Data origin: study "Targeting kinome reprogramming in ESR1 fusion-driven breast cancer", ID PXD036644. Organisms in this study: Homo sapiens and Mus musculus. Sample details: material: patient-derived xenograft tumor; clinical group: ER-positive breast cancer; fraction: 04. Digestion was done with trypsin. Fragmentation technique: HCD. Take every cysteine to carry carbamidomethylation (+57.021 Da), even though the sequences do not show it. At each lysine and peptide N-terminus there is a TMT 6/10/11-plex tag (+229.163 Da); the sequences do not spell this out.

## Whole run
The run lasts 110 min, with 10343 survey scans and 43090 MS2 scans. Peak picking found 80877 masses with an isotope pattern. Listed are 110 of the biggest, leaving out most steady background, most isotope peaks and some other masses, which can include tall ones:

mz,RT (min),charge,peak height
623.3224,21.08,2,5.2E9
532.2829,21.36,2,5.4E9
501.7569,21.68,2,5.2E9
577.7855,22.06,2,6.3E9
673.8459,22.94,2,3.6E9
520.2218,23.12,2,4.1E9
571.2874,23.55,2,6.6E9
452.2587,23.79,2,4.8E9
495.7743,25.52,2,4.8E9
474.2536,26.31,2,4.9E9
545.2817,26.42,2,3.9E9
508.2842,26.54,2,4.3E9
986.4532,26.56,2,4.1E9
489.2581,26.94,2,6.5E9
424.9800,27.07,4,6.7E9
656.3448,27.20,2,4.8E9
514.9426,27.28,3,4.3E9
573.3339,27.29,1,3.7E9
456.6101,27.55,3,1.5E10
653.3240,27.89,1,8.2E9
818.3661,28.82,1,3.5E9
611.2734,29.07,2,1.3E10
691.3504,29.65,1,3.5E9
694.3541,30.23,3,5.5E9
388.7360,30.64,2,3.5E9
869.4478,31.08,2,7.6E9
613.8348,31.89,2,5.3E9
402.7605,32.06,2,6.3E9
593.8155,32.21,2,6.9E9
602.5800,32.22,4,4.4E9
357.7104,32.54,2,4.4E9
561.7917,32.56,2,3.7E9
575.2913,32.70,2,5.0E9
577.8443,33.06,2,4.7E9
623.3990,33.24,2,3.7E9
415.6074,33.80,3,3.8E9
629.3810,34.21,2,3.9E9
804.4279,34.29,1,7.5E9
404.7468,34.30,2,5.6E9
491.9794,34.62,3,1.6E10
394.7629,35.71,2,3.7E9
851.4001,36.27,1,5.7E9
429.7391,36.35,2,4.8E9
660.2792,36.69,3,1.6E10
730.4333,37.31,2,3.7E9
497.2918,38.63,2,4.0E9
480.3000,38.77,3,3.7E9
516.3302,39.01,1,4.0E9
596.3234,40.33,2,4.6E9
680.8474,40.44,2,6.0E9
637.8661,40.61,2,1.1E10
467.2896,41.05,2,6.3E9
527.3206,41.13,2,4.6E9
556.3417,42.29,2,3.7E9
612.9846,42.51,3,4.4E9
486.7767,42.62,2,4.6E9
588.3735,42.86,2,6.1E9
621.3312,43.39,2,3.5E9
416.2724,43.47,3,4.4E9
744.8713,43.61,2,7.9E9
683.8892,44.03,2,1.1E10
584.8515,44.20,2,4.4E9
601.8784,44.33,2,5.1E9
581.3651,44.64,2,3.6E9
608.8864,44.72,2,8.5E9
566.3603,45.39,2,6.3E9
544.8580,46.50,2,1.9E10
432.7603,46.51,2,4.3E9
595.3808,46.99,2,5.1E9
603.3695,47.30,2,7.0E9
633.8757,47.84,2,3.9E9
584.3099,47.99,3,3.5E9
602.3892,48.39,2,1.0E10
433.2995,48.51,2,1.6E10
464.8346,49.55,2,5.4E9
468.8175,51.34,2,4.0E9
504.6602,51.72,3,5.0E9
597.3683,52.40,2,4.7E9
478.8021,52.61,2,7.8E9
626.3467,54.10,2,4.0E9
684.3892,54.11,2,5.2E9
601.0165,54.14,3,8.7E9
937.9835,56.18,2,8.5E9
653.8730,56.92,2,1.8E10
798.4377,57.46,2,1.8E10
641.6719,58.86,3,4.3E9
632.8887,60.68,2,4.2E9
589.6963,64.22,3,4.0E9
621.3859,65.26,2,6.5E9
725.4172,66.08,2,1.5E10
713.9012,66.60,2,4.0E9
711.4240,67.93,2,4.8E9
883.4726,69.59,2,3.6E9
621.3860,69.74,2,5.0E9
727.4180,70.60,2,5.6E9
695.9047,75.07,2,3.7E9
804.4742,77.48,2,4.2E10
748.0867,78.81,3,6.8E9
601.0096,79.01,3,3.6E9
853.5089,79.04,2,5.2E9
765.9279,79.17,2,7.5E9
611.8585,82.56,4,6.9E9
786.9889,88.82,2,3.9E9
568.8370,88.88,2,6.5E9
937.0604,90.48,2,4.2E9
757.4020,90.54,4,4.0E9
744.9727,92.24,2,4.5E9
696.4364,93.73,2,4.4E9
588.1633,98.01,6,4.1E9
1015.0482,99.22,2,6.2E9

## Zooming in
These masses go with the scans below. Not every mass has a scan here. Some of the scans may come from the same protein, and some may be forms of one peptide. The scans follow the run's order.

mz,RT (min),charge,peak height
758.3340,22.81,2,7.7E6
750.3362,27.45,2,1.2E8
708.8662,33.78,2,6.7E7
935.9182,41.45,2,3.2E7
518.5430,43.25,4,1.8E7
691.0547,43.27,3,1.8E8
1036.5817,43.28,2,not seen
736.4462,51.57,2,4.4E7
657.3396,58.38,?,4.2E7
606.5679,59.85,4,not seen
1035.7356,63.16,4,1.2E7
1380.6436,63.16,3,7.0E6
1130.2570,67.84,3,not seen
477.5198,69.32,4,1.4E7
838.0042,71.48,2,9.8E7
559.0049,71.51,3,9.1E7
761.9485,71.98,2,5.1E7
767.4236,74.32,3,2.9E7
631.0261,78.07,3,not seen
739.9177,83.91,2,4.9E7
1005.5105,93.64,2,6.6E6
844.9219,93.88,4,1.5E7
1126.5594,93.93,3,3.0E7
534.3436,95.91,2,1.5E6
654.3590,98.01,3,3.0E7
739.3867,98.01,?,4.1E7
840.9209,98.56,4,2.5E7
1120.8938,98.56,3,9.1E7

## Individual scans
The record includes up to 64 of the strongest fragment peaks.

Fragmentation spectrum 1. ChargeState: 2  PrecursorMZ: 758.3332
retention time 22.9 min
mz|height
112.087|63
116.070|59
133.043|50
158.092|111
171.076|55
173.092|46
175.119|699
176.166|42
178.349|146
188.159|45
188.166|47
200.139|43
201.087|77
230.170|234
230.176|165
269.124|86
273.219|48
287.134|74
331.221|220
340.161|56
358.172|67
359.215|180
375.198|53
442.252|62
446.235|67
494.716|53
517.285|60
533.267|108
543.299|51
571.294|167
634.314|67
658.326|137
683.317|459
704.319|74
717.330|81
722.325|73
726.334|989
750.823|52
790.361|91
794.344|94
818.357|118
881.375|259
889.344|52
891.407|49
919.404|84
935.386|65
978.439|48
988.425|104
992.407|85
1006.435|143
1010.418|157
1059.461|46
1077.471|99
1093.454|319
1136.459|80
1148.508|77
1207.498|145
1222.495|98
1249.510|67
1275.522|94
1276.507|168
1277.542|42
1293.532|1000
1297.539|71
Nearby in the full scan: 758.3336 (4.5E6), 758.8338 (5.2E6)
Peak assignments:
| m/z | ion |
|---|---|
| 175.12 | y1 |
| 375.20 | y3 |
| 446.24 | y4 |
| 533.27 | y5 |
| 634.31 | y6 |
| 794.34 | y7 |
| 881.38 | y8 |
| 1010.42 | y9 |
| 359.22 | b1 |
| 722.33 | b4 |
| 158.09 | y1-NH3 |
| 287.13 | y2-NH3 |
| 358.17 | y3-NH3 |
| 992.41 | y9-H2O |
| 1093.45 | y10-CH4SO |
| 442.25 | b2-CH4SO |
| 571.29 | b3-CH4SO |
| 658.33 | b4-CH4SO |
| 818.36 | b5-CH4SO |
| 919.40 | b6-CH4SO |
| 1006.44 | b7-CH4SO |
| 1077.47 | b8-CH4SO |
| 1148.51 | b9-CH4SO |
| 1277.54 | b10-CH4SO |
| 331.22 | a1 |
| 726.33 | parent-CH4SO²⁺ |
| 112.09 | R-NH3 immonium |
| 133.04 | C(cam) immonium |
| 230.17 | tag ion |
First choice: EM(ox)ESCTSAAER
How sure: high
Alternative assignments: none

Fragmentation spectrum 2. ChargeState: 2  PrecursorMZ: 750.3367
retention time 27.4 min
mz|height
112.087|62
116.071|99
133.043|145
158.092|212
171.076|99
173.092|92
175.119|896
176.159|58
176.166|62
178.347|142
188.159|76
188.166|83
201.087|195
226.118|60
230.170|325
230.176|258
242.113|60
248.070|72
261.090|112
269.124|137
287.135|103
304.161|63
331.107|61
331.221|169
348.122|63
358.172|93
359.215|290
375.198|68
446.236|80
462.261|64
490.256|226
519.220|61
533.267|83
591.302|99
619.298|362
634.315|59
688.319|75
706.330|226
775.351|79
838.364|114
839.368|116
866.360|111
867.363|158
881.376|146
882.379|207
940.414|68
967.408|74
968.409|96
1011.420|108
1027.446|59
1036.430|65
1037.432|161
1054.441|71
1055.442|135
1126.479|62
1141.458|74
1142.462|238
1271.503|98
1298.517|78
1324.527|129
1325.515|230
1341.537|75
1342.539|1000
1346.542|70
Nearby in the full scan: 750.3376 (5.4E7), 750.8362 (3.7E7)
Relative to scan 1, the neutral mass is about 15.99 Da lighter. Shared peaks include that scan's b1, y1, y3, y4, y5, y6 and y8. Moved by the same mass: scan 1's b4 to 706.33.
Peak assignments:
| m/z | ion |
|---|---|
| 175.12 | y1 |
| 304.16 | y2 |
| 375.20 | y3 |
| 446.24 | y4 |
| 533.27 | y5 |
| 634.32 | y6 |
| 881.38 | y8 |
| 1141.46 | y10 |
| 359.22 | b1 |
| 490.26 | b2 |
| 619.30 | b3 |
| 706.33 | b4 |
| 866.36 | b5 |
| 967.41 | b6 |
| 1054.44 | b7 |
| 158.09 | y1-NH3 |
| 287.14 | y2-NH3 |
| 358.17 | y3-NH3 |
| 688.32 | b4-H2O |
| 1036.43 | b7-H2O |
| 331.22 | a1 |
| 462.26 | a2 |
| 591.30 | a3 |
| 838.36 | a5 |
| 348.12 | internal-MES |
| 112.09 | R-NH3 immonium |
| 133.04 | C(cam) immonium |
| 230.17 | tag ion |
| 839.37 | a5 iso1 |
First choice: EMESCTSAAER
How sure: high
Alternative assignments: none

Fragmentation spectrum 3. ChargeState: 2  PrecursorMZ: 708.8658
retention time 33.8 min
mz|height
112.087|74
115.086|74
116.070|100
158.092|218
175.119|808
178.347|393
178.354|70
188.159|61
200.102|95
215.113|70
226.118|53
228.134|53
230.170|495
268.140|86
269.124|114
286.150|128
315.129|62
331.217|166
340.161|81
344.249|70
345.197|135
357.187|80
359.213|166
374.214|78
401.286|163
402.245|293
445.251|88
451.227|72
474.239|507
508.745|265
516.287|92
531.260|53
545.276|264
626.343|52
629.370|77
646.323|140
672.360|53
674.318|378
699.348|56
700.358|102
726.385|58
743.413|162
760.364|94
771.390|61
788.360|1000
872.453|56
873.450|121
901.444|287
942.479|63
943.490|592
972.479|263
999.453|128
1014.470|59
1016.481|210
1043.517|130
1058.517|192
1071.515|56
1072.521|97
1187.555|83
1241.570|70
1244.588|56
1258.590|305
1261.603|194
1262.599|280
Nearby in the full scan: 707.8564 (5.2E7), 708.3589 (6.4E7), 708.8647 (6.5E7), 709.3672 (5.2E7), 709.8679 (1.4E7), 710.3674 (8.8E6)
Peak assignments:
| m/z | ion |
|---|---|
| 175.12 | y1 |
| 374.21 | y3 |
| 445.25 | y4 |
| 516.29 | y5 |
| 629.37 | y6 |
| 743.41 | y7 |
| 872.45 | y8 |
| 943.49 | y9 |
| 1058.52 | y10 |
| 359.21 | b1 |
| 474.24 | b2 |
| 545.28 | b3 |
| 674.32 | b4 |
| 788.36 | b5 |
| 901.44 | b6 |
| 972.48 | b7 |
| 1043.52 | b8 |
| 158.09 | y1-NH3 |
| 286.15 | y2-NH3 |
| 357.19 | y3-NH3 |
| 726.39 | y7-NH3 |
| 331.22 | a1 |
| 646.32 | a4 |
| 760.36 | a5 |
| 873.45 | a6 |
| 700.36 | parent-NH3²⁺ |
| 200.10 | internal-AQ |
| 228.13 | internal-NL |
| 315.13 | internal-AEN |
| 112.09 | R-NH3 immonium |
| 230.17 | tag ion |
First choice: EDAENLAAAQR
How sure: high
Alternative assignments: none

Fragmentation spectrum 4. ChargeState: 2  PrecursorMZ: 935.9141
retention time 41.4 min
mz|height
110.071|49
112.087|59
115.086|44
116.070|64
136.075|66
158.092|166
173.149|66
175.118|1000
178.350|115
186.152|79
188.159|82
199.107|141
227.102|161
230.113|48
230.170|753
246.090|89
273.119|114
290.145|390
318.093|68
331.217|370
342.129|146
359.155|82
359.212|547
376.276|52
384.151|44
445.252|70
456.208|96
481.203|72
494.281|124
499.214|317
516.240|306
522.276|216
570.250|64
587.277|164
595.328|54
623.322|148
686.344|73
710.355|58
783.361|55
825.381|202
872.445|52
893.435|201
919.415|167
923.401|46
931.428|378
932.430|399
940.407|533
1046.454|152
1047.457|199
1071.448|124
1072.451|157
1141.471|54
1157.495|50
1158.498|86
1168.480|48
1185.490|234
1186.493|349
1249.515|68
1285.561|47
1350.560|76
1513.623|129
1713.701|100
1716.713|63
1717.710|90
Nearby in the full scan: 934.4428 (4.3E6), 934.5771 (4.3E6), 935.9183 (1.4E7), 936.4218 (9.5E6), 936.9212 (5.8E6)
Peak assignments:
| m/z | ion |
|---|---|
| 175.12 | y1 |
| 290.15 | y2 |
| 516.24 | y4 |
| 587.28 | y5 |
| 686.34 | y6 |
| 931.43 | y8 |
| 1046.45 | y9 |
| 359.21 | b1 |
| 522.28 | b2 |
| 623.32 | b3 |
| 710.36 | b4 |
| 825.38 | b5 |
| 940.41 | b6 |
| 1071.45 | b7 |
| 1185.49 | b8 |
| 158.09 | y1-NH3 |
| 273.12 | y2-NH3 |
| 499.21 | y4-NH3 |
| 570.25 | y5-NH3 |
| 783.36 | y7-NH3 |
| 331.22 | a1 |
| 494.28 | a2 |
| 595.33 | a3 |
| 1157.50 | a8 |
| 199.11 | internal-PE-CO |
| 227.10 | internal-PE |
| 246.09 | internal-MN |
| 318.09 | internal-SDD |
| 342.13 | internal-PED |
| 112.09 | R-NH3 immonium |
| 136.08 | Y immonium |
| 230.17 | tag ion |
| 932.43 | y8 iso1 |
| 1047.46 | y9 iso1 |
| 1072.45 | b7 iso1 |
First choice: EYTSDDMNVAPEDR
How sure: high
Alternative assignments: none

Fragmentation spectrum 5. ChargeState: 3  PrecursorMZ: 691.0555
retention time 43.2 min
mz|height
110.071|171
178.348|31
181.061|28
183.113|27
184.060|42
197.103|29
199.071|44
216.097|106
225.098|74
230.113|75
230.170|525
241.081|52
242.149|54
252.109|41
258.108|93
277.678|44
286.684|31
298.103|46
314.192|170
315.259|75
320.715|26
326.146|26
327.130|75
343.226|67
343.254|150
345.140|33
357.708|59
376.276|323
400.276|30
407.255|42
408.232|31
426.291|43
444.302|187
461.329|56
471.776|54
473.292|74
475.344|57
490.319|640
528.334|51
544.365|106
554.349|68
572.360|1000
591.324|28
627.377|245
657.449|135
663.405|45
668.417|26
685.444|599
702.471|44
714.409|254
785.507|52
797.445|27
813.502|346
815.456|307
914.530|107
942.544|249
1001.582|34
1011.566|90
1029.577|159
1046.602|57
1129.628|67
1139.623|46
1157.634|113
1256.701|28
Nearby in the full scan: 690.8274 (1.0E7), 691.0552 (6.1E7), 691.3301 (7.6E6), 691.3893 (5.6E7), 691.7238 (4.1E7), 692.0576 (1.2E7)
Peak assignments:
| m/z | ion |
|---|---|
| 376.28 | y1 |
| 490.32 | y2 |
| 627.38 | y3 |
| 314.19 | y3²⁺ |
| 714.41 | y4 |
| 357.71 | y4²⁺ |
| 815.46 | y5 |
| 408.23 | y5²⁺ |
| 914.53 | y6 |
| 343.25 | b1 |
| 444.30 | b2 |
| 572.36 | b3 |
| 685.44 | b4 |
| 813.50 | b5 |
| 942.54 | b6 |
| 1029.58 | b7 |
| 1157.63 | b8 |
| 1256.70 | b9 |
| 473.29 | y2-NH3 |
| 797.45 | y5-H2O |
| 426.29 | b2-H2O |
| 554.35 | b3-H2O |
| 668.42 | b4-NH3 |
| 1011.57 | b7-H2O |
| 1139.62 | b8-H2O |
| 315.26 | a1 |
| 544.37 | a3 |
| 657.45 | a4 |
| 785.51 | a5 |
| 1001.58 | a7 |
| 197.10 | internal-SH-CO |
| 216.10 | internal-SQ |
| 225.10 | internal-SH |
| 230.11 | internal-TQ |
| 242.15 | internal-QI |
| 252.11 | internal-HN |
| 258.11 | internal-QE |
| 326.15 | internal-TSH |
| 327.13 | internal-QES-H2O |
| 345.14 | internal-QES |
| 110.07 | H immonium |
| 230.17 | tag ion |
First choice: LTQIQESQVTSHNK
How sure: high
Alternative assignments: none

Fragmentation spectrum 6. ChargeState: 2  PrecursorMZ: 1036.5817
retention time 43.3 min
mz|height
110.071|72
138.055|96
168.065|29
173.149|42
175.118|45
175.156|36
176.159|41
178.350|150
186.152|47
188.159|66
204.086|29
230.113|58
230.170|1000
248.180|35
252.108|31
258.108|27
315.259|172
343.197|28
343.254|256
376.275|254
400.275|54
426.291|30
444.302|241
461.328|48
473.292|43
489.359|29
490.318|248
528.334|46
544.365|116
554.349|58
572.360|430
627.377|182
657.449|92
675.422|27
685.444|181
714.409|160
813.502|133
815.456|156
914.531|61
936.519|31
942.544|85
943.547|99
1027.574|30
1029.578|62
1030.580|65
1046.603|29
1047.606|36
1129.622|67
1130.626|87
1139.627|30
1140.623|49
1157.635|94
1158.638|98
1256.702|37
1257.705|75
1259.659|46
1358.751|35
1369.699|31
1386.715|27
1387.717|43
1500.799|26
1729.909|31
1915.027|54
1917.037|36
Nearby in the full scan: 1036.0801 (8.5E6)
Peak assignments:
| m/z | ion |
|---|---|
| 376.28 | y1 |
| 490.32 | y2 |
| 627.38 | y3 |
| 714.41 | y4 |
| 815.46 | y5 |
| 914.53 | y6 |
| 1129.62 | y8 |
| 1386.72 | y10 |
| 343.25 | b1 |
| 444.30 | b2 |
| 572.36 | b3 |
| 685.44 | b4 |
| 813.50 | b5 |
| 942.54 | b6 |
| 1029.58 | b7 |
| 1157.64 | b8 |
| 1256.70 | b9 |
| 473.29 | y2-NH3 |
| 1369.70 | y10-NH3 |
| 426.29 | b2-H2O |
| 554.35 | b3-H2O |
| 1139.63 | b8-H2O |
| 315.26 | a1 |
| 544.37 | a3 |
| 657.45 | a4 |
| 1027.57 | parent-NH3²⁺ |
| 230.11 | internal-TQ |
| 252.11 | internal-HN |
| 258.11 | internal-QE |
| 343.20 | internal-TQI |
| 110.07 | H immonium |
| 230.17 | tag ion |
| 943.55 | b6 iso1 |
| 1030.58 | b7 iso1 |
| 1130.63 | y8 iso1 |
| 1140.62 | b8-H2O iso1 |
| 1158.64 | b8 iso1 |
| 1257.71 | b9 iso1 |
| 1387.72 | y10 iso1 |
First choice: LTQIQESQVTSHNK isolated at M+1
How sure: high
Alternative assignments: none

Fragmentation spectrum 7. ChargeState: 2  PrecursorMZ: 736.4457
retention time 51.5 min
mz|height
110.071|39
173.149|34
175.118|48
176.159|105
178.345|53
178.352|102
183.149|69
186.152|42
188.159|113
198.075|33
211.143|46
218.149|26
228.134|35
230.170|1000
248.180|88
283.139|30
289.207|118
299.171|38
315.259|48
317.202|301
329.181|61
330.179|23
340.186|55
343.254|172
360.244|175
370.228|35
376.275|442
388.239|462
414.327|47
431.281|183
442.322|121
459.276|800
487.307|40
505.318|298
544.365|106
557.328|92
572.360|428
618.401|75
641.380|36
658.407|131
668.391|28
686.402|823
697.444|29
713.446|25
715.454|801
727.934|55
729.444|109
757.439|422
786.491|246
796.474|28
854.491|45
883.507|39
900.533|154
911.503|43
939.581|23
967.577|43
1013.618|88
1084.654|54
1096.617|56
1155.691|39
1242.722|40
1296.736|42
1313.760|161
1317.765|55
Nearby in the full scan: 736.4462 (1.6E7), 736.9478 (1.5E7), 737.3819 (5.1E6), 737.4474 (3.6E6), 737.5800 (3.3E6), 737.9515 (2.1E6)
Peak assignments: -
First choice: unassigned

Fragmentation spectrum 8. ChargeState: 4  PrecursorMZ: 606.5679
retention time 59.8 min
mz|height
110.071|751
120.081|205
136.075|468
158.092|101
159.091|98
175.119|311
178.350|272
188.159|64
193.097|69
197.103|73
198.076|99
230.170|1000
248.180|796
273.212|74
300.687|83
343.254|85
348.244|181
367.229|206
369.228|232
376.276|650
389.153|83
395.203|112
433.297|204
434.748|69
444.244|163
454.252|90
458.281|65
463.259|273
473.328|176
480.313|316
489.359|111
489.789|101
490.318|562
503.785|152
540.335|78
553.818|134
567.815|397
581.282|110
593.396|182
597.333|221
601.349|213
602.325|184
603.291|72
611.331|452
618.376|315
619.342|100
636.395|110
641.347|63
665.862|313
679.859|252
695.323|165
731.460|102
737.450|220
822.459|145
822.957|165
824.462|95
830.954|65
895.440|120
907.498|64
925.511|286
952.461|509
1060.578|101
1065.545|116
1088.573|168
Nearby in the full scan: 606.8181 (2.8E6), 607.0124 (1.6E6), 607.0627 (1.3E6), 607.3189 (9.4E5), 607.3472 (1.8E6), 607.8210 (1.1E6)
Peak assignments: -
First choice: unassigned

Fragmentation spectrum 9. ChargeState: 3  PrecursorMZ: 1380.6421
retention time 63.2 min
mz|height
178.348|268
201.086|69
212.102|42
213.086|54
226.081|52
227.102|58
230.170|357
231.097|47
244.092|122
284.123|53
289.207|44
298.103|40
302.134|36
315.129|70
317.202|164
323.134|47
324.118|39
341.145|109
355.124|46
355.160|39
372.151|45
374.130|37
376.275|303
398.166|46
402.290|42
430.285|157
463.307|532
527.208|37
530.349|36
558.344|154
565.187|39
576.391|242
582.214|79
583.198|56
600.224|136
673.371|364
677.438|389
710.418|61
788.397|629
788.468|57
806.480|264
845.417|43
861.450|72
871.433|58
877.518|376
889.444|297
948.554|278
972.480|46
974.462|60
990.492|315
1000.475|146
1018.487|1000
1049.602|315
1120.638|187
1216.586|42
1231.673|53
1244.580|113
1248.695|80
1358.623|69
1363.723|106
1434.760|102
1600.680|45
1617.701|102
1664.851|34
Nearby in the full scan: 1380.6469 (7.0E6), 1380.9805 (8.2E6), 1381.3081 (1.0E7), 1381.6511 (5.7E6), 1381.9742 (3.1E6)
Peak assignments:
| m/z | ion |
|---|---|
| 376.28 | y1 |
| 463.31 | y2 |
| 576.39 | y3 |
| 677.44 | y4 |
| 806.48 | y5 |
| 877.52 | y6 |
| 948.55 | y7 |
| 1049.60 | y8 |
| 1120.64 | y9 |
| 1248.70 | y10 |
| 1363.72 | y11 |
| 1434.76 | y12 |
| 1664.85 | y14 |
| 317.20 | b1 |
| 430.29 | b2 |
| 558.34 | b3 |
| 673.37 | b4 |
| 788.40 | b5 |
| 889.44 | b6 |
| 1018.49 | b7 |
| 1244.58 | b9 |
| 1358.62 | b10 |
| 1617.70 | b13 |
| 788.47 | y5-H2O |
| 1231.67 | y10-NH3 |
| 871.43 | b6-H2O |
| 1000.48 | b7-H2O |
| 1600.68 | b13-NH3 |
| 289.21 | a1 |
| 402.29 | a2 |
| 530.35 | a3 |
| 861.45 | a6 |
| 990.49 | a7 |
| 1216.59 | a9 |
| 201.09 | internal-AE |
| 213.09 | internal-TE-H2O |
| 227.10 | internal-EP |
| 231.10 | internal-TE |
| 244.09 | internal-QD |
| 284.12 | internal-TEA-H2O |
| 302.13 | internal-TEA |
| 315.13 | internal-AEN |
| 323.13 | internal-PEN-H2O |
| 341.15 | internal-PEN |
| 372.15 | internal-NEQ |
| 374.13 | internal-NGSD |
| 398.17 | internal-PENG |
| 600.22 | internal-PENGSD |
| 230.17 | tag ion |
First choice: SLQDDTEPENGSDISSAENEQTEADQATAAETLSK
How sure: high
Alternative assignments: none

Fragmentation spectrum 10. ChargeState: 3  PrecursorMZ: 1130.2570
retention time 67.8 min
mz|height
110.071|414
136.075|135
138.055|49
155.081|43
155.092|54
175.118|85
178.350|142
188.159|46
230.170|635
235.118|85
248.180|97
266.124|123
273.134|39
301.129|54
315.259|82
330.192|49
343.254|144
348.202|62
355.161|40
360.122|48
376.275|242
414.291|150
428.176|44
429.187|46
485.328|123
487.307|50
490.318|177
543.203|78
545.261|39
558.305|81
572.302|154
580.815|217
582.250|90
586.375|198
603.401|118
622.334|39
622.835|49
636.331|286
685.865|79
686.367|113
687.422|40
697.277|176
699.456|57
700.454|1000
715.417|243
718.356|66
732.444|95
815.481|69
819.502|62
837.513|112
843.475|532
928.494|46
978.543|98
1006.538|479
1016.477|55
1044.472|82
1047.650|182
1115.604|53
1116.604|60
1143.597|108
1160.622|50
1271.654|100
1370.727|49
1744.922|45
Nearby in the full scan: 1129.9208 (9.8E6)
Peak assignments:
| m/z | ion |
|---|---|
| 376.28 | y1 |
| 490.32 | y2 |
| 603.40 | y3 |
| 700.45 | y4 |
| 837.51 | y5 |
| 1047.65 | y7 |
| 343.25 | b1 |
| 414.29 | b2 |
| 485.33 | b3 |
| 586.38 | b4 |
| 715.42 | b5 |
| 843.48 | b6 |
| 1006.54 | b7 |
| 1143.60 | b8 |
| 572.30 | b8²⁺ |
| 1271.65 | b9 |
| 636.33 | b9²⁺ |
| 1370.73 | b10 |
| 685.87 | b10²⁺ |
| 315.26 | a1 |
| 687.42 | a5 |
| 815.48 | a6 |
| 978.54 | a7 |
| 1115.60 | a8 |
| 155.08 | internal-PG |
| 235.12 | internal-HP |
| 266.12 | internal-HQ |
| 273.13 | internal-YH-CO |
| 301.13 | internal-YH |
| 348.20 | internal-PLH |
| 428.18 | internal-PSQD |
| 429.19 | internal-QYH |
| 543.20 | internal-PSQDD |
| 582.25 | internal-PGPSQD |
| 110.07 | H immonium |
| 136.08 | Y immonium |
| 230.17 | tag ion |
| 686.37 | b10²⁺ iso1 |
| 1116.60 | a8 iso1 |
First choice: LAATEQYHQVLCPGPSQDDPLHPLNK isolated at M+2
How sure: high
Alternative assignments: none

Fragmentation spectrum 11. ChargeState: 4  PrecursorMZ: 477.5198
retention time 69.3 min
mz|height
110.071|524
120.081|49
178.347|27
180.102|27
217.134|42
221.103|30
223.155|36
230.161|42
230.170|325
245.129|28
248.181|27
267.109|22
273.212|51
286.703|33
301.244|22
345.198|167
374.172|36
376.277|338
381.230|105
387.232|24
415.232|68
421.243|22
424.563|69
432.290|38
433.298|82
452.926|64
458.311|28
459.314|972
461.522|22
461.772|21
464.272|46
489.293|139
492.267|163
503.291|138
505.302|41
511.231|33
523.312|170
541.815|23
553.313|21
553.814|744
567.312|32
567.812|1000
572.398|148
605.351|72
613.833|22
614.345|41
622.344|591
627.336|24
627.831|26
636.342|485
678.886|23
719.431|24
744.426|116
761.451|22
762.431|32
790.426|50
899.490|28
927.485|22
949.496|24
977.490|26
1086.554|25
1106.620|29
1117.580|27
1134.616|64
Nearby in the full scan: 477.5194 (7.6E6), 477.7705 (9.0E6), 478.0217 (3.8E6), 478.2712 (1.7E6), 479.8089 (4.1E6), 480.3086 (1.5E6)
Peak assignments:
| m/z | ion |
|---|---|
| 376.28 | y1 |
| 523.31 | y2 |
| 387.23 | y4²⁺ |
| 345.20 | b1 |
| 492.27 | b2 |
| 605.35 | b3 |
| 761.45 | b4 |
| 381.23 | b4²⁺ |
| 503.29 | b6²⁺ |
| 1134.62 | b7 |
| 567.81 | b7²⁺ |
| 636.34 | b8²⁺ |
| 424.56 | b8³⁺ |
| 459.31 | y2-CH4SO |
| 505.30 | y2-H2O |
| 572.40 | y3-CH4SO |
| 744.43 | b4-NH3 |
| 421.24 | b5-NH3²⁺ |
| 1117.58 | b7-NH3 |
| 627.34 | b8-H2O²⁺ |
| 627.83 | b8-NH3²⁺ |
| 464.27 | a2 |
| 1106.62 | a7 |
| 461.52 | parent-CH4SO⁴⁺ |
| 217.13 | internal-PF-CO |
| 245.13 | internal-PF |
| 267.11 | internal-EH |
| 374.17 | internal-PFE |
| 511.23 | internal-PFEH |
| 110.07 | H immonium |
| 120.08 | F immonium |
| 230.17 | tag ion |
| 461.77 | parent-CH4SO⁴⁺ iso1 |
First choice: DFLRPFEHIM(ox)K
How sure: high
Alternative assignments: none

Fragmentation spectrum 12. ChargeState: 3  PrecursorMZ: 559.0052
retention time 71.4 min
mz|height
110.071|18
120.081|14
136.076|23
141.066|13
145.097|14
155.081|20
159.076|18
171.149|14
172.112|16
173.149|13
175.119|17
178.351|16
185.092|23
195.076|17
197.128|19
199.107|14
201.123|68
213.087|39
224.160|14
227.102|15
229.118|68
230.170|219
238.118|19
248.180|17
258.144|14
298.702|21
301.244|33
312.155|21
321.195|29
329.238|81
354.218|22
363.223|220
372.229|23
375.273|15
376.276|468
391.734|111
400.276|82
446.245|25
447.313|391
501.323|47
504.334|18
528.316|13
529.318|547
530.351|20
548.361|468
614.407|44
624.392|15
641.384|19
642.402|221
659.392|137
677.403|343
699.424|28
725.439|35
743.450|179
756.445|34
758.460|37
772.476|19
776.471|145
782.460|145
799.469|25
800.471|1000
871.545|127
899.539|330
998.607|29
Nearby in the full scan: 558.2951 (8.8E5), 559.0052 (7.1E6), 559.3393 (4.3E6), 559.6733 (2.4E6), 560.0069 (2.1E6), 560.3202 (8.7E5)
Peak assignments:
| m/z | ion |
|---|---|
| 376.28 | y1 |
| 447.31 | y2 |
| 224.16 | y2²⁺ |
| 548.36 | y3 |
| 677.40 | y4 |
| 776.47 | y5 |
| 329.24 | b1 |
| 400.28 | b2 |
| 529.32 | b3 |
| 642.40 | b4 |
| 743.45 | b5 |
| 800.47 | b6 |
| 899.54 | b7 |
| 998.61 | b8 |
| 530.35 | y3-H2O |
| 659.39 | y4-H2O |
| 758.46 | y5-H2O |
| 624.39 | b4-H2O |
| 725.44 | b5-H2O |
| 782.46 | b6-H2O |
| 301.24 | a1 |
| 501.32 | a3 |
| 614.41 | a4 |
| 772.48 | a6 |
| 871.55 | a7 |
| 141.07 | internal-TG-H2O |
| 159.08 | internal-TG |
| 201.12 | internal-VE-CO |
| 229.12 | internal-VE |
| 258.14 | internal-TGV |
| 230.17 | tag ion |
First choice: VAEITGVVETAK
How sure: high
Alternative assignments: none

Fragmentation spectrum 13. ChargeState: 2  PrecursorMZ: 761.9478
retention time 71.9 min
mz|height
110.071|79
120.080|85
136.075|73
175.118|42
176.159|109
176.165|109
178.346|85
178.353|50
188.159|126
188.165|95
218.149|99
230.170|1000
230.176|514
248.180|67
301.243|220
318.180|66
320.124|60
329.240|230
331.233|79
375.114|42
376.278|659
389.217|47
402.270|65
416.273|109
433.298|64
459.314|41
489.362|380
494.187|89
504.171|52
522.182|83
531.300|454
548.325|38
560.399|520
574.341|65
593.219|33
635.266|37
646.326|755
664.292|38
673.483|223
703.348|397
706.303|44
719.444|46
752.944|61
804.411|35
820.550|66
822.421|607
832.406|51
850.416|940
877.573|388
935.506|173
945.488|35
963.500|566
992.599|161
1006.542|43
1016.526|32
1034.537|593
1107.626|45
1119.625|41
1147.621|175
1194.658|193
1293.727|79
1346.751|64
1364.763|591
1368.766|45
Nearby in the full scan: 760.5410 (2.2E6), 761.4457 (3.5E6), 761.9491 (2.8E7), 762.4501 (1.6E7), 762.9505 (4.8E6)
Peak assignments:
| m/z | ion |
|---|---|
| 376.28 | y1 |
| 489.36 | y2 |
| 560.40 | y3 |
| 673.48 | y4 |
| 820.55 | y5 |
| 877.57 | y6 |
| 992.60 | y7 |
| 1107.63 | y8 |
| 1194.66 | y9 |
| 329.24 | b1 |
| 416.27 | b2 |
| 531.30 | b3 |
| 646.33 | b4 |
| 703.35 | b5 |
| 850.42 | b6 |
| 963.50 | b7 |
| 1034.54 | b8 |
| 1147.62 | b9 |
| 402.27 | y5-NH3²⁺ |
| 832.41 | b6-H2O |
| 945.49 | b7-H2O |
| 1016.53 | b8-H2O |
| 301.24 | a1 |
| 822.42 | a6 |
| 935.51 | a7 |
| 1006.54 | a8 |
| 1119.63 | a9 |
| 752.94 | parent-H2O²⁺ |
| 318.18 | internal-GFI |
| 320.12 | internal-DGF |
| 375.11 | internal-SDDG |
| 389.22 | internal-GFIA |
| 120.08 | F immonium |
| 230.17 | tag ion |
First choice: VSDDGFIAIK
How sure: high
Alternative assignments: none

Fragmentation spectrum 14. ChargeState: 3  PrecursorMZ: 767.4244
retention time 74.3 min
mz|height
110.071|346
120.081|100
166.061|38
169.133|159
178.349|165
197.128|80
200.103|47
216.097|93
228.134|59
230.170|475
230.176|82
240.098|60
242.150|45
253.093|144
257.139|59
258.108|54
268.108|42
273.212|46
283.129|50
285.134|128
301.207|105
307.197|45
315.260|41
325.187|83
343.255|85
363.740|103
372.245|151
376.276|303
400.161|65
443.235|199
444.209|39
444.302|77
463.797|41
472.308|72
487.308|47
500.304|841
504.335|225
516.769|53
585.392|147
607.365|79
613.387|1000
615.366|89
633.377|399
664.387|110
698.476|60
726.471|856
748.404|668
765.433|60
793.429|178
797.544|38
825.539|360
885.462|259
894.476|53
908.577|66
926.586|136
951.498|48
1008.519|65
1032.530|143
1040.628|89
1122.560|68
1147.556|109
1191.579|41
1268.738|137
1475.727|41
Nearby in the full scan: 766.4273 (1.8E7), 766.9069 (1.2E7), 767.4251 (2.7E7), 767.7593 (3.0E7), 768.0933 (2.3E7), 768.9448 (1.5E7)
Peak assignments:
| m/z | ion |
|---|---|
| 376.28 | y1 |
| 504.34 | y2 |
| 633.38 | y3 |
| 748.40 | y4 |
| 885.46 | y5 |
| 443.24 | y5²⁺ |
| 1032.53 | y6 |
| 516.77 | y6²⁺ |
| 1147.56 | y7 |
| 1475.73 | y10 |
| 301.21 | b1 |
| 372.25 | b2 |
| 500.30 | b3 |
| 613.39 | b4 |
| 726.47 | b5 |
| 825.54 | b6 |
| 926.59 | b7 |
| 1040.63 | b8 |
| 1268.74 | b10 |
| 487.31 | y2-NH3 |
| 615.37 | y3-H2O |
| 908.58 | b7-H2O |
| 273.21 | a1 |
| 472.31 | a3 |
| 585.39 | a4 |
| 698.48 | a5 |
| 797.54 | a6 |
| 200.10 | internal-AQ |
| 216.10 | internal-TN |
| 228.13 | internal-NL |
| 240.10 | internal-EQ-H2O |
| 242.15 | internal-QI |
| 253.09 | internal-HD |
| 257.14 | internal-FH-CO |
| 258.11 | internal-EQ |
| 285.13 | internal-FH |
| 400.16 | internal-DFH |
| 444.21 | internal-TNLD |
| 110.07 | H immonium |
| 120.08 | F immonium |
| 230.17 | tag ion |
First choice: AAQILVTNLDFHDEQK
How sure: high
Alternative assignments: none

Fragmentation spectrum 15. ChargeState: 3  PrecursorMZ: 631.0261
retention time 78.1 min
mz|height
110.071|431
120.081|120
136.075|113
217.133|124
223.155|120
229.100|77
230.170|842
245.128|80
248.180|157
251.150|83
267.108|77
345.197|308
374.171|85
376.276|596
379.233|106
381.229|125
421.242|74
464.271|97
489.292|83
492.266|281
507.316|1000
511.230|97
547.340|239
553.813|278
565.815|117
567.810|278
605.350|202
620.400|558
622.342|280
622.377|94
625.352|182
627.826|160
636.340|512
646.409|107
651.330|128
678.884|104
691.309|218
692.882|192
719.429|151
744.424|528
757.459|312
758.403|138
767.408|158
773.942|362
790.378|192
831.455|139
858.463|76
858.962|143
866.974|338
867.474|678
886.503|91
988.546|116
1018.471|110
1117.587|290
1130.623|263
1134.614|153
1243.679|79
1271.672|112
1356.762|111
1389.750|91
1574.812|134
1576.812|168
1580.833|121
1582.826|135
Relative to scan 11, this peptide measures about 15.99 Da lighter. Recurring here: that scan's b1, b2, b3, b4²⁺, b7, b7²⁺, b8²⁺ and y1. Moved by the same mass, divided by the ion's charge: that scan's y2 to 507.32, y4²⁺ to 379.23.
Peak assignments:
| m/z | ion |
|---|---|
| 376.28 | y1 |
| 507.32 | y2 |
| 620.40 | y3 |
| 757.46 | y4 |
| 379.23 | y4²⁺ |
| 886.50 | y5 |
| 1130.62 | y7 |
| 565.82 | y7²⁺ |
| 773.94 | y10²⁺ |
| 345.20 | b1 |
| 492.27 | b2 |
| 605.35 | b3 |
| 381.23 | b4²⁺ |
| 1134.61 | b7 |
| 567.81 | b7²⁺ |
| 1271.67 | b8 |
| 636.34 | b8²⁺ |
| 692.88 | b9²⁺ |
| 758.40 | b10²⁺ |
| 744.42 | b4-NH3 |
| 421.24 | b5-NH3²⁺ |
| 988.55 | b6-NH3 |
| 1117.59 | b7-NH3 |
| 627.83 | b8-NH3²⁺ |
| 464.27 | a2 |
| 1243.68 | a8 |
| 625.35 | parent-NH3³⁺ |
| 217.13 | internal-PF-CO |
| 223.16 | internal-HI-CO |
| 245.13 | internal-PF |
| 251.15 | internal-HI |
| 267.11 | internal-EH |
| 374.17 | internal-PFE |
| 511.23 | internal-PFEH |
| 110.07 | H immonium |
| 120.08 | F immonium |
| 230.17 | tag ion |
First choice: DFLRPFEHIMK
How sure: high
Alternative assignments: none

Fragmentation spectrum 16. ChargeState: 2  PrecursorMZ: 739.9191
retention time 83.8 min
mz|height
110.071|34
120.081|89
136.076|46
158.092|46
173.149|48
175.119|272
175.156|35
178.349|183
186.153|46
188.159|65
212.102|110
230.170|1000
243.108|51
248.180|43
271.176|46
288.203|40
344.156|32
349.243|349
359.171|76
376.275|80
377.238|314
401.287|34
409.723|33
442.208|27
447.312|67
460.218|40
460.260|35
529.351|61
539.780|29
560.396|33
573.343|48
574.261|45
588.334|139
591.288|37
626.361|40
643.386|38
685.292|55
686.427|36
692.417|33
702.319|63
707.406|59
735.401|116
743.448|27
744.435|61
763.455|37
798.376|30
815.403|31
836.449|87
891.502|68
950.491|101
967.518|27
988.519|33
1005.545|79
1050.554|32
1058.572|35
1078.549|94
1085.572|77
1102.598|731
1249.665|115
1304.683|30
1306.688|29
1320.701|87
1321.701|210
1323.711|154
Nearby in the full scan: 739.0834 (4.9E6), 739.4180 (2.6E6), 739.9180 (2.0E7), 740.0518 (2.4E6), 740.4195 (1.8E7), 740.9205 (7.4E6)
Peak assignments:
| m/z | ion |
|---|---|
| 175.12 | y1 |
| 288.20 | y2 |
| 401.29 | y3 |
| 643.39 | y5 |
| 744.44 | y6 |
| 891.50 | y7 |
| 1005.55 | y8 |
| 1102.60 | y9 |
| 377.24 | b1 |
| 588.33 | b3 |
| 735.40 | b4 |
| 836.45 | b5 |
| 950.49 | b6 |
| 1078.55 | b7 |
| 158.09 | y1-NH3 |
| 271.18 | y2-NH3 |
| 626.36 | y5-NH3 |
| 988.52 | y8-NH3 |
| 1085.57 | y9-NH3 |
| 349.24 | a1 |
| 707.41 | a4 |
| 1050.55 | a7 |
| 212.10 | internal-PN |
| 243.11 | internal-NQ |
| 344.16 | internal-TNQ |
| 359.17 | internal-PNF |
| 460.22 | internal-PNFT |
| 574.26 | internal-PNFTN |
| 702.32 | internal-PNFTNQ |
| 120.08 | F immonium |
| 230.17 | tag ion |
First choice: FPNFTNQLLR
How sure: high
Alternative assignments: none

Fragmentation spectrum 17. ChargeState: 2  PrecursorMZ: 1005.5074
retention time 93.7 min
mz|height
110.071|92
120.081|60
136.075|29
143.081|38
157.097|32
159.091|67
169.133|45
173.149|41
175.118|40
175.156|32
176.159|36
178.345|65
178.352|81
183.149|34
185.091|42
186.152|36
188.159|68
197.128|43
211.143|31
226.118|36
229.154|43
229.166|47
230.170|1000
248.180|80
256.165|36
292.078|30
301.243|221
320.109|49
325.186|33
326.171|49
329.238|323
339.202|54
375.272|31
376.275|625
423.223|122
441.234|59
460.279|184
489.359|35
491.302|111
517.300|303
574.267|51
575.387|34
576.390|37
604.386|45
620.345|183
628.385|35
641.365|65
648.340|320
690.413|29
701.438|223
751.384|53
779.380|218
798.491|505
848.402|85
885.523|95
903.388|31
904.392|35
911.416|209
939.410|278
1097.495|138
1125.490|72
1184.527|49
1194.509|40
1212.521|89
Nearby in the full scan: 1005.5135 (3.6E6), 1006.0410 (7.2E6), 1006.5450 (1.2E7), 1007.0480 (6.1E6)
Peak assignments:
| m/z | ion |
|---|---|
| 376.28 | y1 |
| 491.30 | y2 |
| 604.39 | y3 |
| 701.44 | y4 |
| 798.49 | y5 |
| 885.52 | y6 |
| 329.24 | b1 |
| 460.28 | b2 |
| 517.30 | b3 |
| 648.34 | b4 |
| 779.38 | b5 |
| 939.41 | b6 |
| 1125.49 | b7 |
| 1212.52 | b8 |
| 1194.51 | b8-H2O |
| 301.24 | a1 |
| 620.35 | a4 |
| 751.38 | a5 |
| 911.42 | a6 |
| 1097.50 | a7 |
| 1184.53 | a8 |
| 157.10 | internal-SP-CO |
| 183.15 | internal-PL-CO |
| 185.09 | internal-SP |
| 211.14 | internal-PL |
| 292.08 | internal-MC |
| 320.11 | internal-MGM |
| 326.17 | internal-PLD |
| 423.22 | internal-PPLD |
| 159.09 | W immonium |
| 230.17 | tag ion |
First choice: VMGMMCWSPPLDK
How sure: high
Alternative assignments: none

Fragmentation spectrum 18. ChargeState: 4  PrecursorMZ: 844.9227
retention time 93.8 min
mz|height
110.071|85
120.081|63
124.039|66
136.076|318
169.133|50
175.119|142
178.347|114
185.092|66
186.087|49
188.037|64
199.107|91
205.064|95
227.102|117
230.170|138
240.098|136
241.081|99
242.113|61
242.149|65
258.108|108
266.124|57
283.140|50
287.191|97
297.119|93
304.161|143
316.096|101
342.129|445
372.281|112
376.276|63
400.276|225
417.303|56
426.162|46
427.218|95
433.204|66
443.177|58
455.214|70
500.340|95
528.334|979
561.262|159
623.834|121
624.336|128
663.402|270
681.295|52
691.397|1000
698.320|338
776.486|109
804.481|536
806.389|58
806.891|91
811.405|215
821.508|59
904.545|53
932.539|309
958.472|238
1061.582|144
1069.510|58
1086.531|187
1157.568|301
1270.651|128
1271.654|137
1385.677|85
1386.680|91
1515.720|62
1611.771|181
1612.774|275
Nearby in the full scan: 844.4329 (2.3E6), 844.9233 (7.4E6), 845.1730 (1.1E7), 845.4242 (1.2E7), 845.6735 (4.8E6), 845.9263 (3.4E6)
Peak assignments:
| m/z | ion |
|---|---|
| 175.12 | y1 |
| 304.16 | y2 |
| 433.20 | y3 |
| 561.26 | y4 |
| 698.32 | y5 |
| 811.41 | y6 |
| 958.47 | y7 |
| 1086.53 | y8 |
| 1157.57 | y9 |
| 1270.65 | y10 |
| 1385.68 | y11 |
| 1611.77 | y13 |
| 806.39 | y13²⁺ |
| 287.19 | b1 |
| 400.28 | b2 |
| 528.33 | b3 |
| 691.40 | b4 |
| 804.48 | b5 |
| 932.54 | b6 |
| 1061.58 | b7 |
| 681.30 | y5-NH3 |
| 1069.51 | y8-NH3 |
| 372.28 | a2 |
| 500.34 | a3 |
| 663.40 | a4 |
| 776.49 | a5 |
| 904.55 | a6 |
| 186.09 | internal-QG |
| 199.11 | internal-TP |
| 205.06 | internal-GM(ox) |
| 227.10 | internal-PE |
| 240.10 | internal-QE-H2O |
| 242.15 | internal-IQ |
| 258.11 | internal-QE |
| 266.12 | internal-HQ |
| 342.13 | internal-PED |
| 443.18 | internal-TPED |
| 455.21 | internal-PEDI |
| 110.07 | H immonium |
| 120.08 | F immonium |
| 136.08 | Y immonium |
| 230.17 | tag ion |
| 806.89 | y13²⁺ iso1 |
| 1271.65 | y10 iso1 |
| 1386.68 | y11 iso1 |
| 1612.77 | y13 iso1 |
First choice: GIQYLQEQGM(ox)LGTTPEDIAQFLHQEER
How sure: high
Alternative assignments: none

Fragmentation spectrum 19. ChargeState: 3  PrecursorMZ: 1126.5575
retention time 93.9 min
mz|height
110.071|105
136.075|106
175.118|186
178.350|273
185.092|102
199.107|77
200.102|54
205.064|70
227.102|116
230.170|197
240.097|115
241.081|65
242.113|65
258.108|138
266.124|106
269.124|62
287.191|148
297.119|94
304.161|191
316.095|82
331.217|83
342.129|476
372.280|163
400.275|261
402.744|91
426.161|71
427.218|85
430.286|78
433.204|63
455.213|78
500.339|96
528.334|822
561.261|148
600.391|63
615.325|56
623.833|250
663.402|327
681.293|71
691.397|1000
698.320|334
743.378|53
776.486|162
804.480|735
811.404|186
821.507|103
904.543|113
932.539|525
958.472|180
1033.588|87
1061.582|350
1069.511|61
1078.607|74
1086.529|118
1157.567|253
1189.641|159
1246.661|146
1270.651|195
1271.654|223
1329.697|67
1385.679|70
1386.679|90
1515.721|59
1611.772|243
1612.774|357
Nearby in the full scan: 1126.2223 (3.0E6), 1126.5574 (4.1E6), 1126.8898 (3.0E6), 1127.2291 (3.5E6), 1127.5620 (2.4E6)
Peak assignments:
| m/z | ion |
|---|---|
| 175.12 | y1 |
| 304.16 | y2 |
| 433.20 | y3 |
| 561.26 | y4 |
| 698.32 | y5 |
| 811.40 | y6 |
| 958.47 | y7 |
| 1086.53 | y8 |
| 1157.57 | y9 |
| 1270.65 | y10 |
| 1385.68 | y11 |
| 1611.77 | y13 |
| 287.19 | b1 |
| 400.28 | b2 |
| 528.33 | b3 |
| 691.40 | b4 |
| 804.48 | b5 |
| 932.54 | b6 |
| 1061.58 | b7 |
| 1189.64 | b8 |
| 1246.66 | b9 |
| 681.29 | y5-NH3 |
| 1069.51 | y8-NH3 |
| 1329.70 | b10-CH4SO |
| 372.28 | a2 |
| 500.34 | a3 |
| 663.40 | a4 |
| 776.49 | a5 |
| 904.54 | a6 |
| 1033.59 | a7 |
| 199.11 | internal-TP |
| 200.10 | internal-AQ |
| 205.06 | internal-GM(ox) |
| 227.10 | internal-PE |
| 240.10 | internal-QE-H2O |
| 258.11 | internal-QE |
| 266.12 | internal-HQ |
| 342.13 | internal-PED |
| 455.21 | internal-PEDI |
| 110.07 | H immonium |
| 136.08 | Y immonium |
| 230.17 | tag ion |
| 1271.65 | y10 iso1 |
| 1386.68 | y11 iso1 |
| 1612.77 | y13 iso1 |
First choice: GIQYLQEQGM(ox)LGTTPEDIAQFLHQEER isolated at M+1
How sure: high
Alternative assignments: none

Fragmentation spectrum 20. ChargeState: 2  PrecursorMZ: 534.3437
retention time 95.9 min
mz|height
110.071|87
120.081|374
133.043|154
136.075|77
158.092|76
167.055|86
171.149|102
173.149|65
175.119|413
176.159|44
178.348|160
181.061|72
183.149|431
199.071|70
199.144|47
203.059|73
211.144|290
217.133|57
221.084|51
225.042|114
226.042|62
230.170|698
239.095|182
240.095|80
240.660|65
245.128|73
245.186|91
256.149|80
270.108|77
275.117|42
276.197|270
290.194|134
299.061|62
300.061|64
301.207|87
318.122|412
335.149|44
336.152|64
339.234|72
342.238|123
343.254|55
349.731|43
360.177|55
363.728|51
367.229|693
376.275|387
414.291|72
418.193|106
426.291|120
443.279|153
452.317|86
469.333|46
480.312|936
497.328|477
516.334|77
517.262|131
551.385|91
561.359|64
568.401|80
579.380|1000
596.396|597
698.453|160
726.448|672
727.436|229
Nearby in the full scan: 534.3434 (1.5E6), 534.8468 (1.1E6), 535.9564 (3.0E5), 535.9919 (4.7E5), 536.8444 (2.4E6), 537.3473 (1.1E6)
Peak assignments:
| m/z | ion |
|---|---|
| 245.19 | y2 |
| 342.24 | y3 |
| 367.23 | b1 |
| 480.31 | b2 |
| 579.38 | b3 |
| 726.45 | b4 |
| 363.73 | b4²⁺ |
| 339.23 | a1 |
| 452.32 | a2 |
| 551.39 | a3 |
| 698.45 | a4 |
| 110.07 | H immonium |
| 120.08 | F immonium |
| 230.17 | tag ion |
First choice: HLVFPLL
How sure: fairly high
Alternative assignments: none

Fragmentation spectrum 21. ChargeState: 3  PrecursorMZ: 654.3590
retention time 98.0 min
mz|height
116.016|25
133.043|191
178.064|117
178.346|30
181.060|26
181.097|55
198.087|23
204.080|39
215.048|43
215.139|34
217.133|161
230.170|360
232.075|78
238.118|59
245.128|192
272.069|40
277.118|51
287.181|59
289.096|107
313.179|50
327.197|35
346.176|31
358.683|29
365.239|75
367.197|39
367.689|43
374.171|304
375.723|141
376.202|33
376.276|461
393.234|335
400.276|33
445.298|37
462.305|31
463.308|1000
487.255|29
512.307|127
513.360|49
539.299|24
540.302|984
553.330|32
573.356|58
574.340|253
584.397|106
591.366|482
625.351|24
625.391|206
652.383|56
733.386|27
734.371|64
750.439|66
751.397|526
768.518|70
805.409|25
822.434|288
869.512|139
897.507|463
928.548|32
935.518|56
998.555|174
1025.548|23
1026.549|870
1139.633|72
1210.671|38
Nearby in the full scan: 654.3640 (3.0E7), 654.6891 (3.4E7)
Peak assignments:
| m/z | ion |
|---|---|
| 376.28 | y1 |
| 463.31 | y2 |
| 591.37 | y3 |
| 751.40 | y4 |
| 376.20 | y4²⁺ |
| 822.43 | y5 |
| 935.52 | y6 |
| 393.23 | b1 |
| 540.30 | b2 |
| 750.44 | b4 |
| 897.51 | b5 |
| 1026.55 | b6 |
| 1139.63 | b7 |
| 1210.67 | b8 |
| 445.30 | y2-H2O |
| 573.36 | y3-H2O |
| 574.34 | y3-NH3 |
| 287.18 | y3-H2O²⁺ |
| 733.39 | y4-H2O |
| 734.37 | y4-NH3 |
| 367.20 | y4-H2O²⁺ |
| 367.69 | y4-NH3²⁺ |
| 805.41 | y5-NH3 |
| 365.24 | a1 |
| 512.31 | a2 |
| 625.39 | a3 |
| 869.51 | a5 |
| 998.56 | a6 |
| 204.08 | internal-AC-CO |
| 217.13 | internal-PF-CO |
| 232.08 | internal-AC |
| 245.13 | internal-PF |
| 277.12 | internal-FE |
| 289.10 | internal-CQ |
| 374.17 | internal-PFE |
| 487.26 | internal-LPFE |
| 133.04 | C(cam) immonium |
| 230.17 | tag ion |
First choice: YFLPFELACQSK
How sure: high
Alternative assignments: none

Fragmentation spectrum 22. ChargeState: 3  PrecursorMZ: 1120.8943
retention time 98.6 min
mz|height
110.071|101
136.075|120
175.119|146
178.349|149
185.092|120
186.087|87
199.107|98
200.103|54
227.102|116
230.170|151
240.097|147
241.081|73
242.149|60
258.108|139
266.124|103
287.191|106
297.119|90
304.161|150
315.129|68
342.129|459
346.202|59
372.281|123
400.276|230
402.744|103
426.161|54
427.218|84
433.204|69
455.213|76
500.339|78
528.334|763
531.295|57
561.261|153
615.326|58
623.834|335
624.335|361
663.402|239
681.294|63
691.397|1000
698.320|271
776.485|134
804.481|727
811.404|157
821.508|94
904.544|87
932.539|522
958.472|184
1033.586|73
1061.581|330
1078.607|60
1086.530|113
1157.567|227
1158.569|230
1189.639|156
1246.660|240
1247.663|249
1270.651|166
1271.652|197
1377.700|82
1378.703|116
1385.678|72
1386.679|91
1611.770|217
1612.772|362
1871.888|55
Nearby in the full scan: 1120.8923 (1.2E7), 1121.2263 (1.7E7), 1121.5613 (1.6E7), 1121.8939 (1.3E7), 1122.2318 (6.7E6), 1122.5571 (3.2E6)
Against scan 18, the neutral mass is about 16.00 Da lighter. The peaks in common include that scan's y5, y6, y7, y8, y9, y10, y11 and y13.
Peak assignments:
| m/z | ion |
|---|---|
| 175.12 | y1 |
| 304.16 | y2 |
| 433.20 | y3 |
| 561.26 | y4 |
| 698.32 | y5 |
| 811.40 | y6 |
| 958.47 | y7 |
| 1086.53 | y8 |
| 1157.57 | y9 |
| 1270.65 | y10 |
| 1385.68 | y11 |
| 1611.77 | y13 |
| 287.19 | b1 |
| 400.28 | b2 |
| 528.33 | b3 |
| 691.40 | b4 |
| 804.48 | b5 |
| 932.54 | b6 |
| 1061.58 | b7 |
| 1189.64 | b8 |
| 1246.66 | b9 |
| 1377.70 | b10 |
| 681.29 | y5-NH3 |
| 372.28 | a2 |
| 500.34 | a3 |
| 663.40 | a4 |
| 776.49 | a5 |
| 904.54 | a6 |
| 1033.59 | a7 |
| 186.09 | internal-QG |
| 199.11 | internal-TP |
| 200.10 | internal-AQ |
| 227.10 | internal-PE |
| 240.10 | internal-QE-H2O |
| 242.15 | internal-IQ |
| 258.11 | internal-QE |
| 266.12 | internal-HQ |
| 297.12 | internal-EQG-H2O |
| 315.13 | internal-EQG |
| 342.13 | internal-PED |
| 455.21 | internal-PEDI |
| 110.07 | H immonium |
| 136.08 | Y immonium |
| 230.17 | tag ion |
| 1158.57 | y9 iso1 |
| 1247.66 | b9 iso1 |
| 1271.65 | y10 iso1 |
| 1378.70 | b10 iso1 |
| 1386.68 | y11 iso1 |
| 1612.77 | y13 iso1 |
First choice: GIQYLQEQGMLGTTPEDIAQFLHQEER
How sure: high
Alternative assignments: none

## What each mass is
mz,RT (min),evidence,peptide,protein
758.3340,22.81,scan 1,EM(ox)ESCTSAAER,PRODH
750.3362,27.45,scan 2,EMESCTSAAER,PRODH
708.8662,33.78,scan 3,EDAENLAAAQR,ARFGEF1
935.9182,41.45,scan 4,EYTSDDMNVAPEDR,ARFGEF1
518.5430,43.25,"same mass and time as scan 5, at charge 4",LTQIQESQVTSHNK,RTF1
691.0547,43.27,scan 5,LTQIQESQVTSHNK,RTF1
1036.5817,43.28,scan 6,LTQIQESQVTSHNK isolated at M+1,RTF1
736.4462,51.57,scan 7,unlabelled,-
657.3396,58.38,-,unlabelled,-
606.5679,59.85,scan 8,unlabelled,-
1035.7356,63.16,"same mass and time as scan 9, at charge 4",SLQDDTEPENGSDISSAENEQTEADQATAAETLSK,ARFGEF1
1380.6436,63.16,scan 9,SLQDDTEPENGSDISSAENEQTEADQATAAETLSK,ARFGEF1
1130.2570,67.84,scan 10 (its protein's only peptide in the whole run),LAATEQYHQVLCPGPSQDDPLHPLNK isolated at M+2,SMYD5 (rests on one peptide)
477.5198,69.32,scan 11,DFLRPFEHIM(ox)K,ARFGEF1 (or a close relative)
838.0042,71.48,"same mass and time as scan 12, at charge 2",VAEITGVVETAK,RTF1
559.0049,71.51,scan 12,VAEITGVVETAK,RTF1
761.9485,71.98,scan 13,VSDDGFIAIK,PRODH
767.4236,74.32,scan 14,AAQILVTNLDFHDEQK,ALDH18A1
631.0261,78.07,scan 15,DFLRPFEHIMK,ARFGEF1 (or a close relative)
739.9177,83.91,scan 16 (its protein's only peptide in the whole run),FPNFTNQLLR,TRAPPC11 (rests on one peptide)
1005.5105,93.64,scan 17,VMGMMCWSPPLDK,Gls
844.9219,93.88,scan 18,GIQYLQEQGM(ox)LGTTPEDIAQFLHQEER,ARFGEF1
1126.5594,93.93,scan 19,GIQYLQEQGM(ox)LGTTPEDIAQFLHQEER isolated at M+1,ARFGEF1
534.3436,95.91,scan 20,HLVFPLL,EIF3E
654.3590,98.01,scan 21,YFLPFELACQSK,ARFGEF1 (or a close relative)
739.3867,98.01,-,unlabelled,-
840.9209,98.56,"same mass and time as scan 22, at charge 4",GIQYLQEQGMLGTTPEDIAQFLHQEER,ARFGEF1
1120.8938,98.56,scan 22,GIQYLQEQGMLGTTPEDIAQFLHQEER,ARFGEF1

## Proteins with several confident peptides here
- Scans 1, 2 and 13: 2 peptides of Proline dehydrogenase 1, mitochondrial (PRODH, O43272, Homo sapiens). These scans cover residues 159-169 and 225-234 of its 600 residues.
- Scans 3, 4, 9, 11, 15, 18, 19, 21 and 22: 6 peptides of Brefeldin A-inhibited guanine nucleotide-exchange protein 1 (ARFGEF1, Q9Y6D6, Homo sapiens). These scans cover residues 80-91, 275-309, 716-742, 1235-1245, 1363-1376 and 1644-1654 of its 1849 residues. 2 of the peptides could also come from a close relative.
- Scans 5, 6 and 12: 2 peptides of RNA polymerase-associated protein RTF1 homolog (RTF1, Q92541, Homo sapiens). These scans cover residues 252-265 and 402-413 of its 710 residues.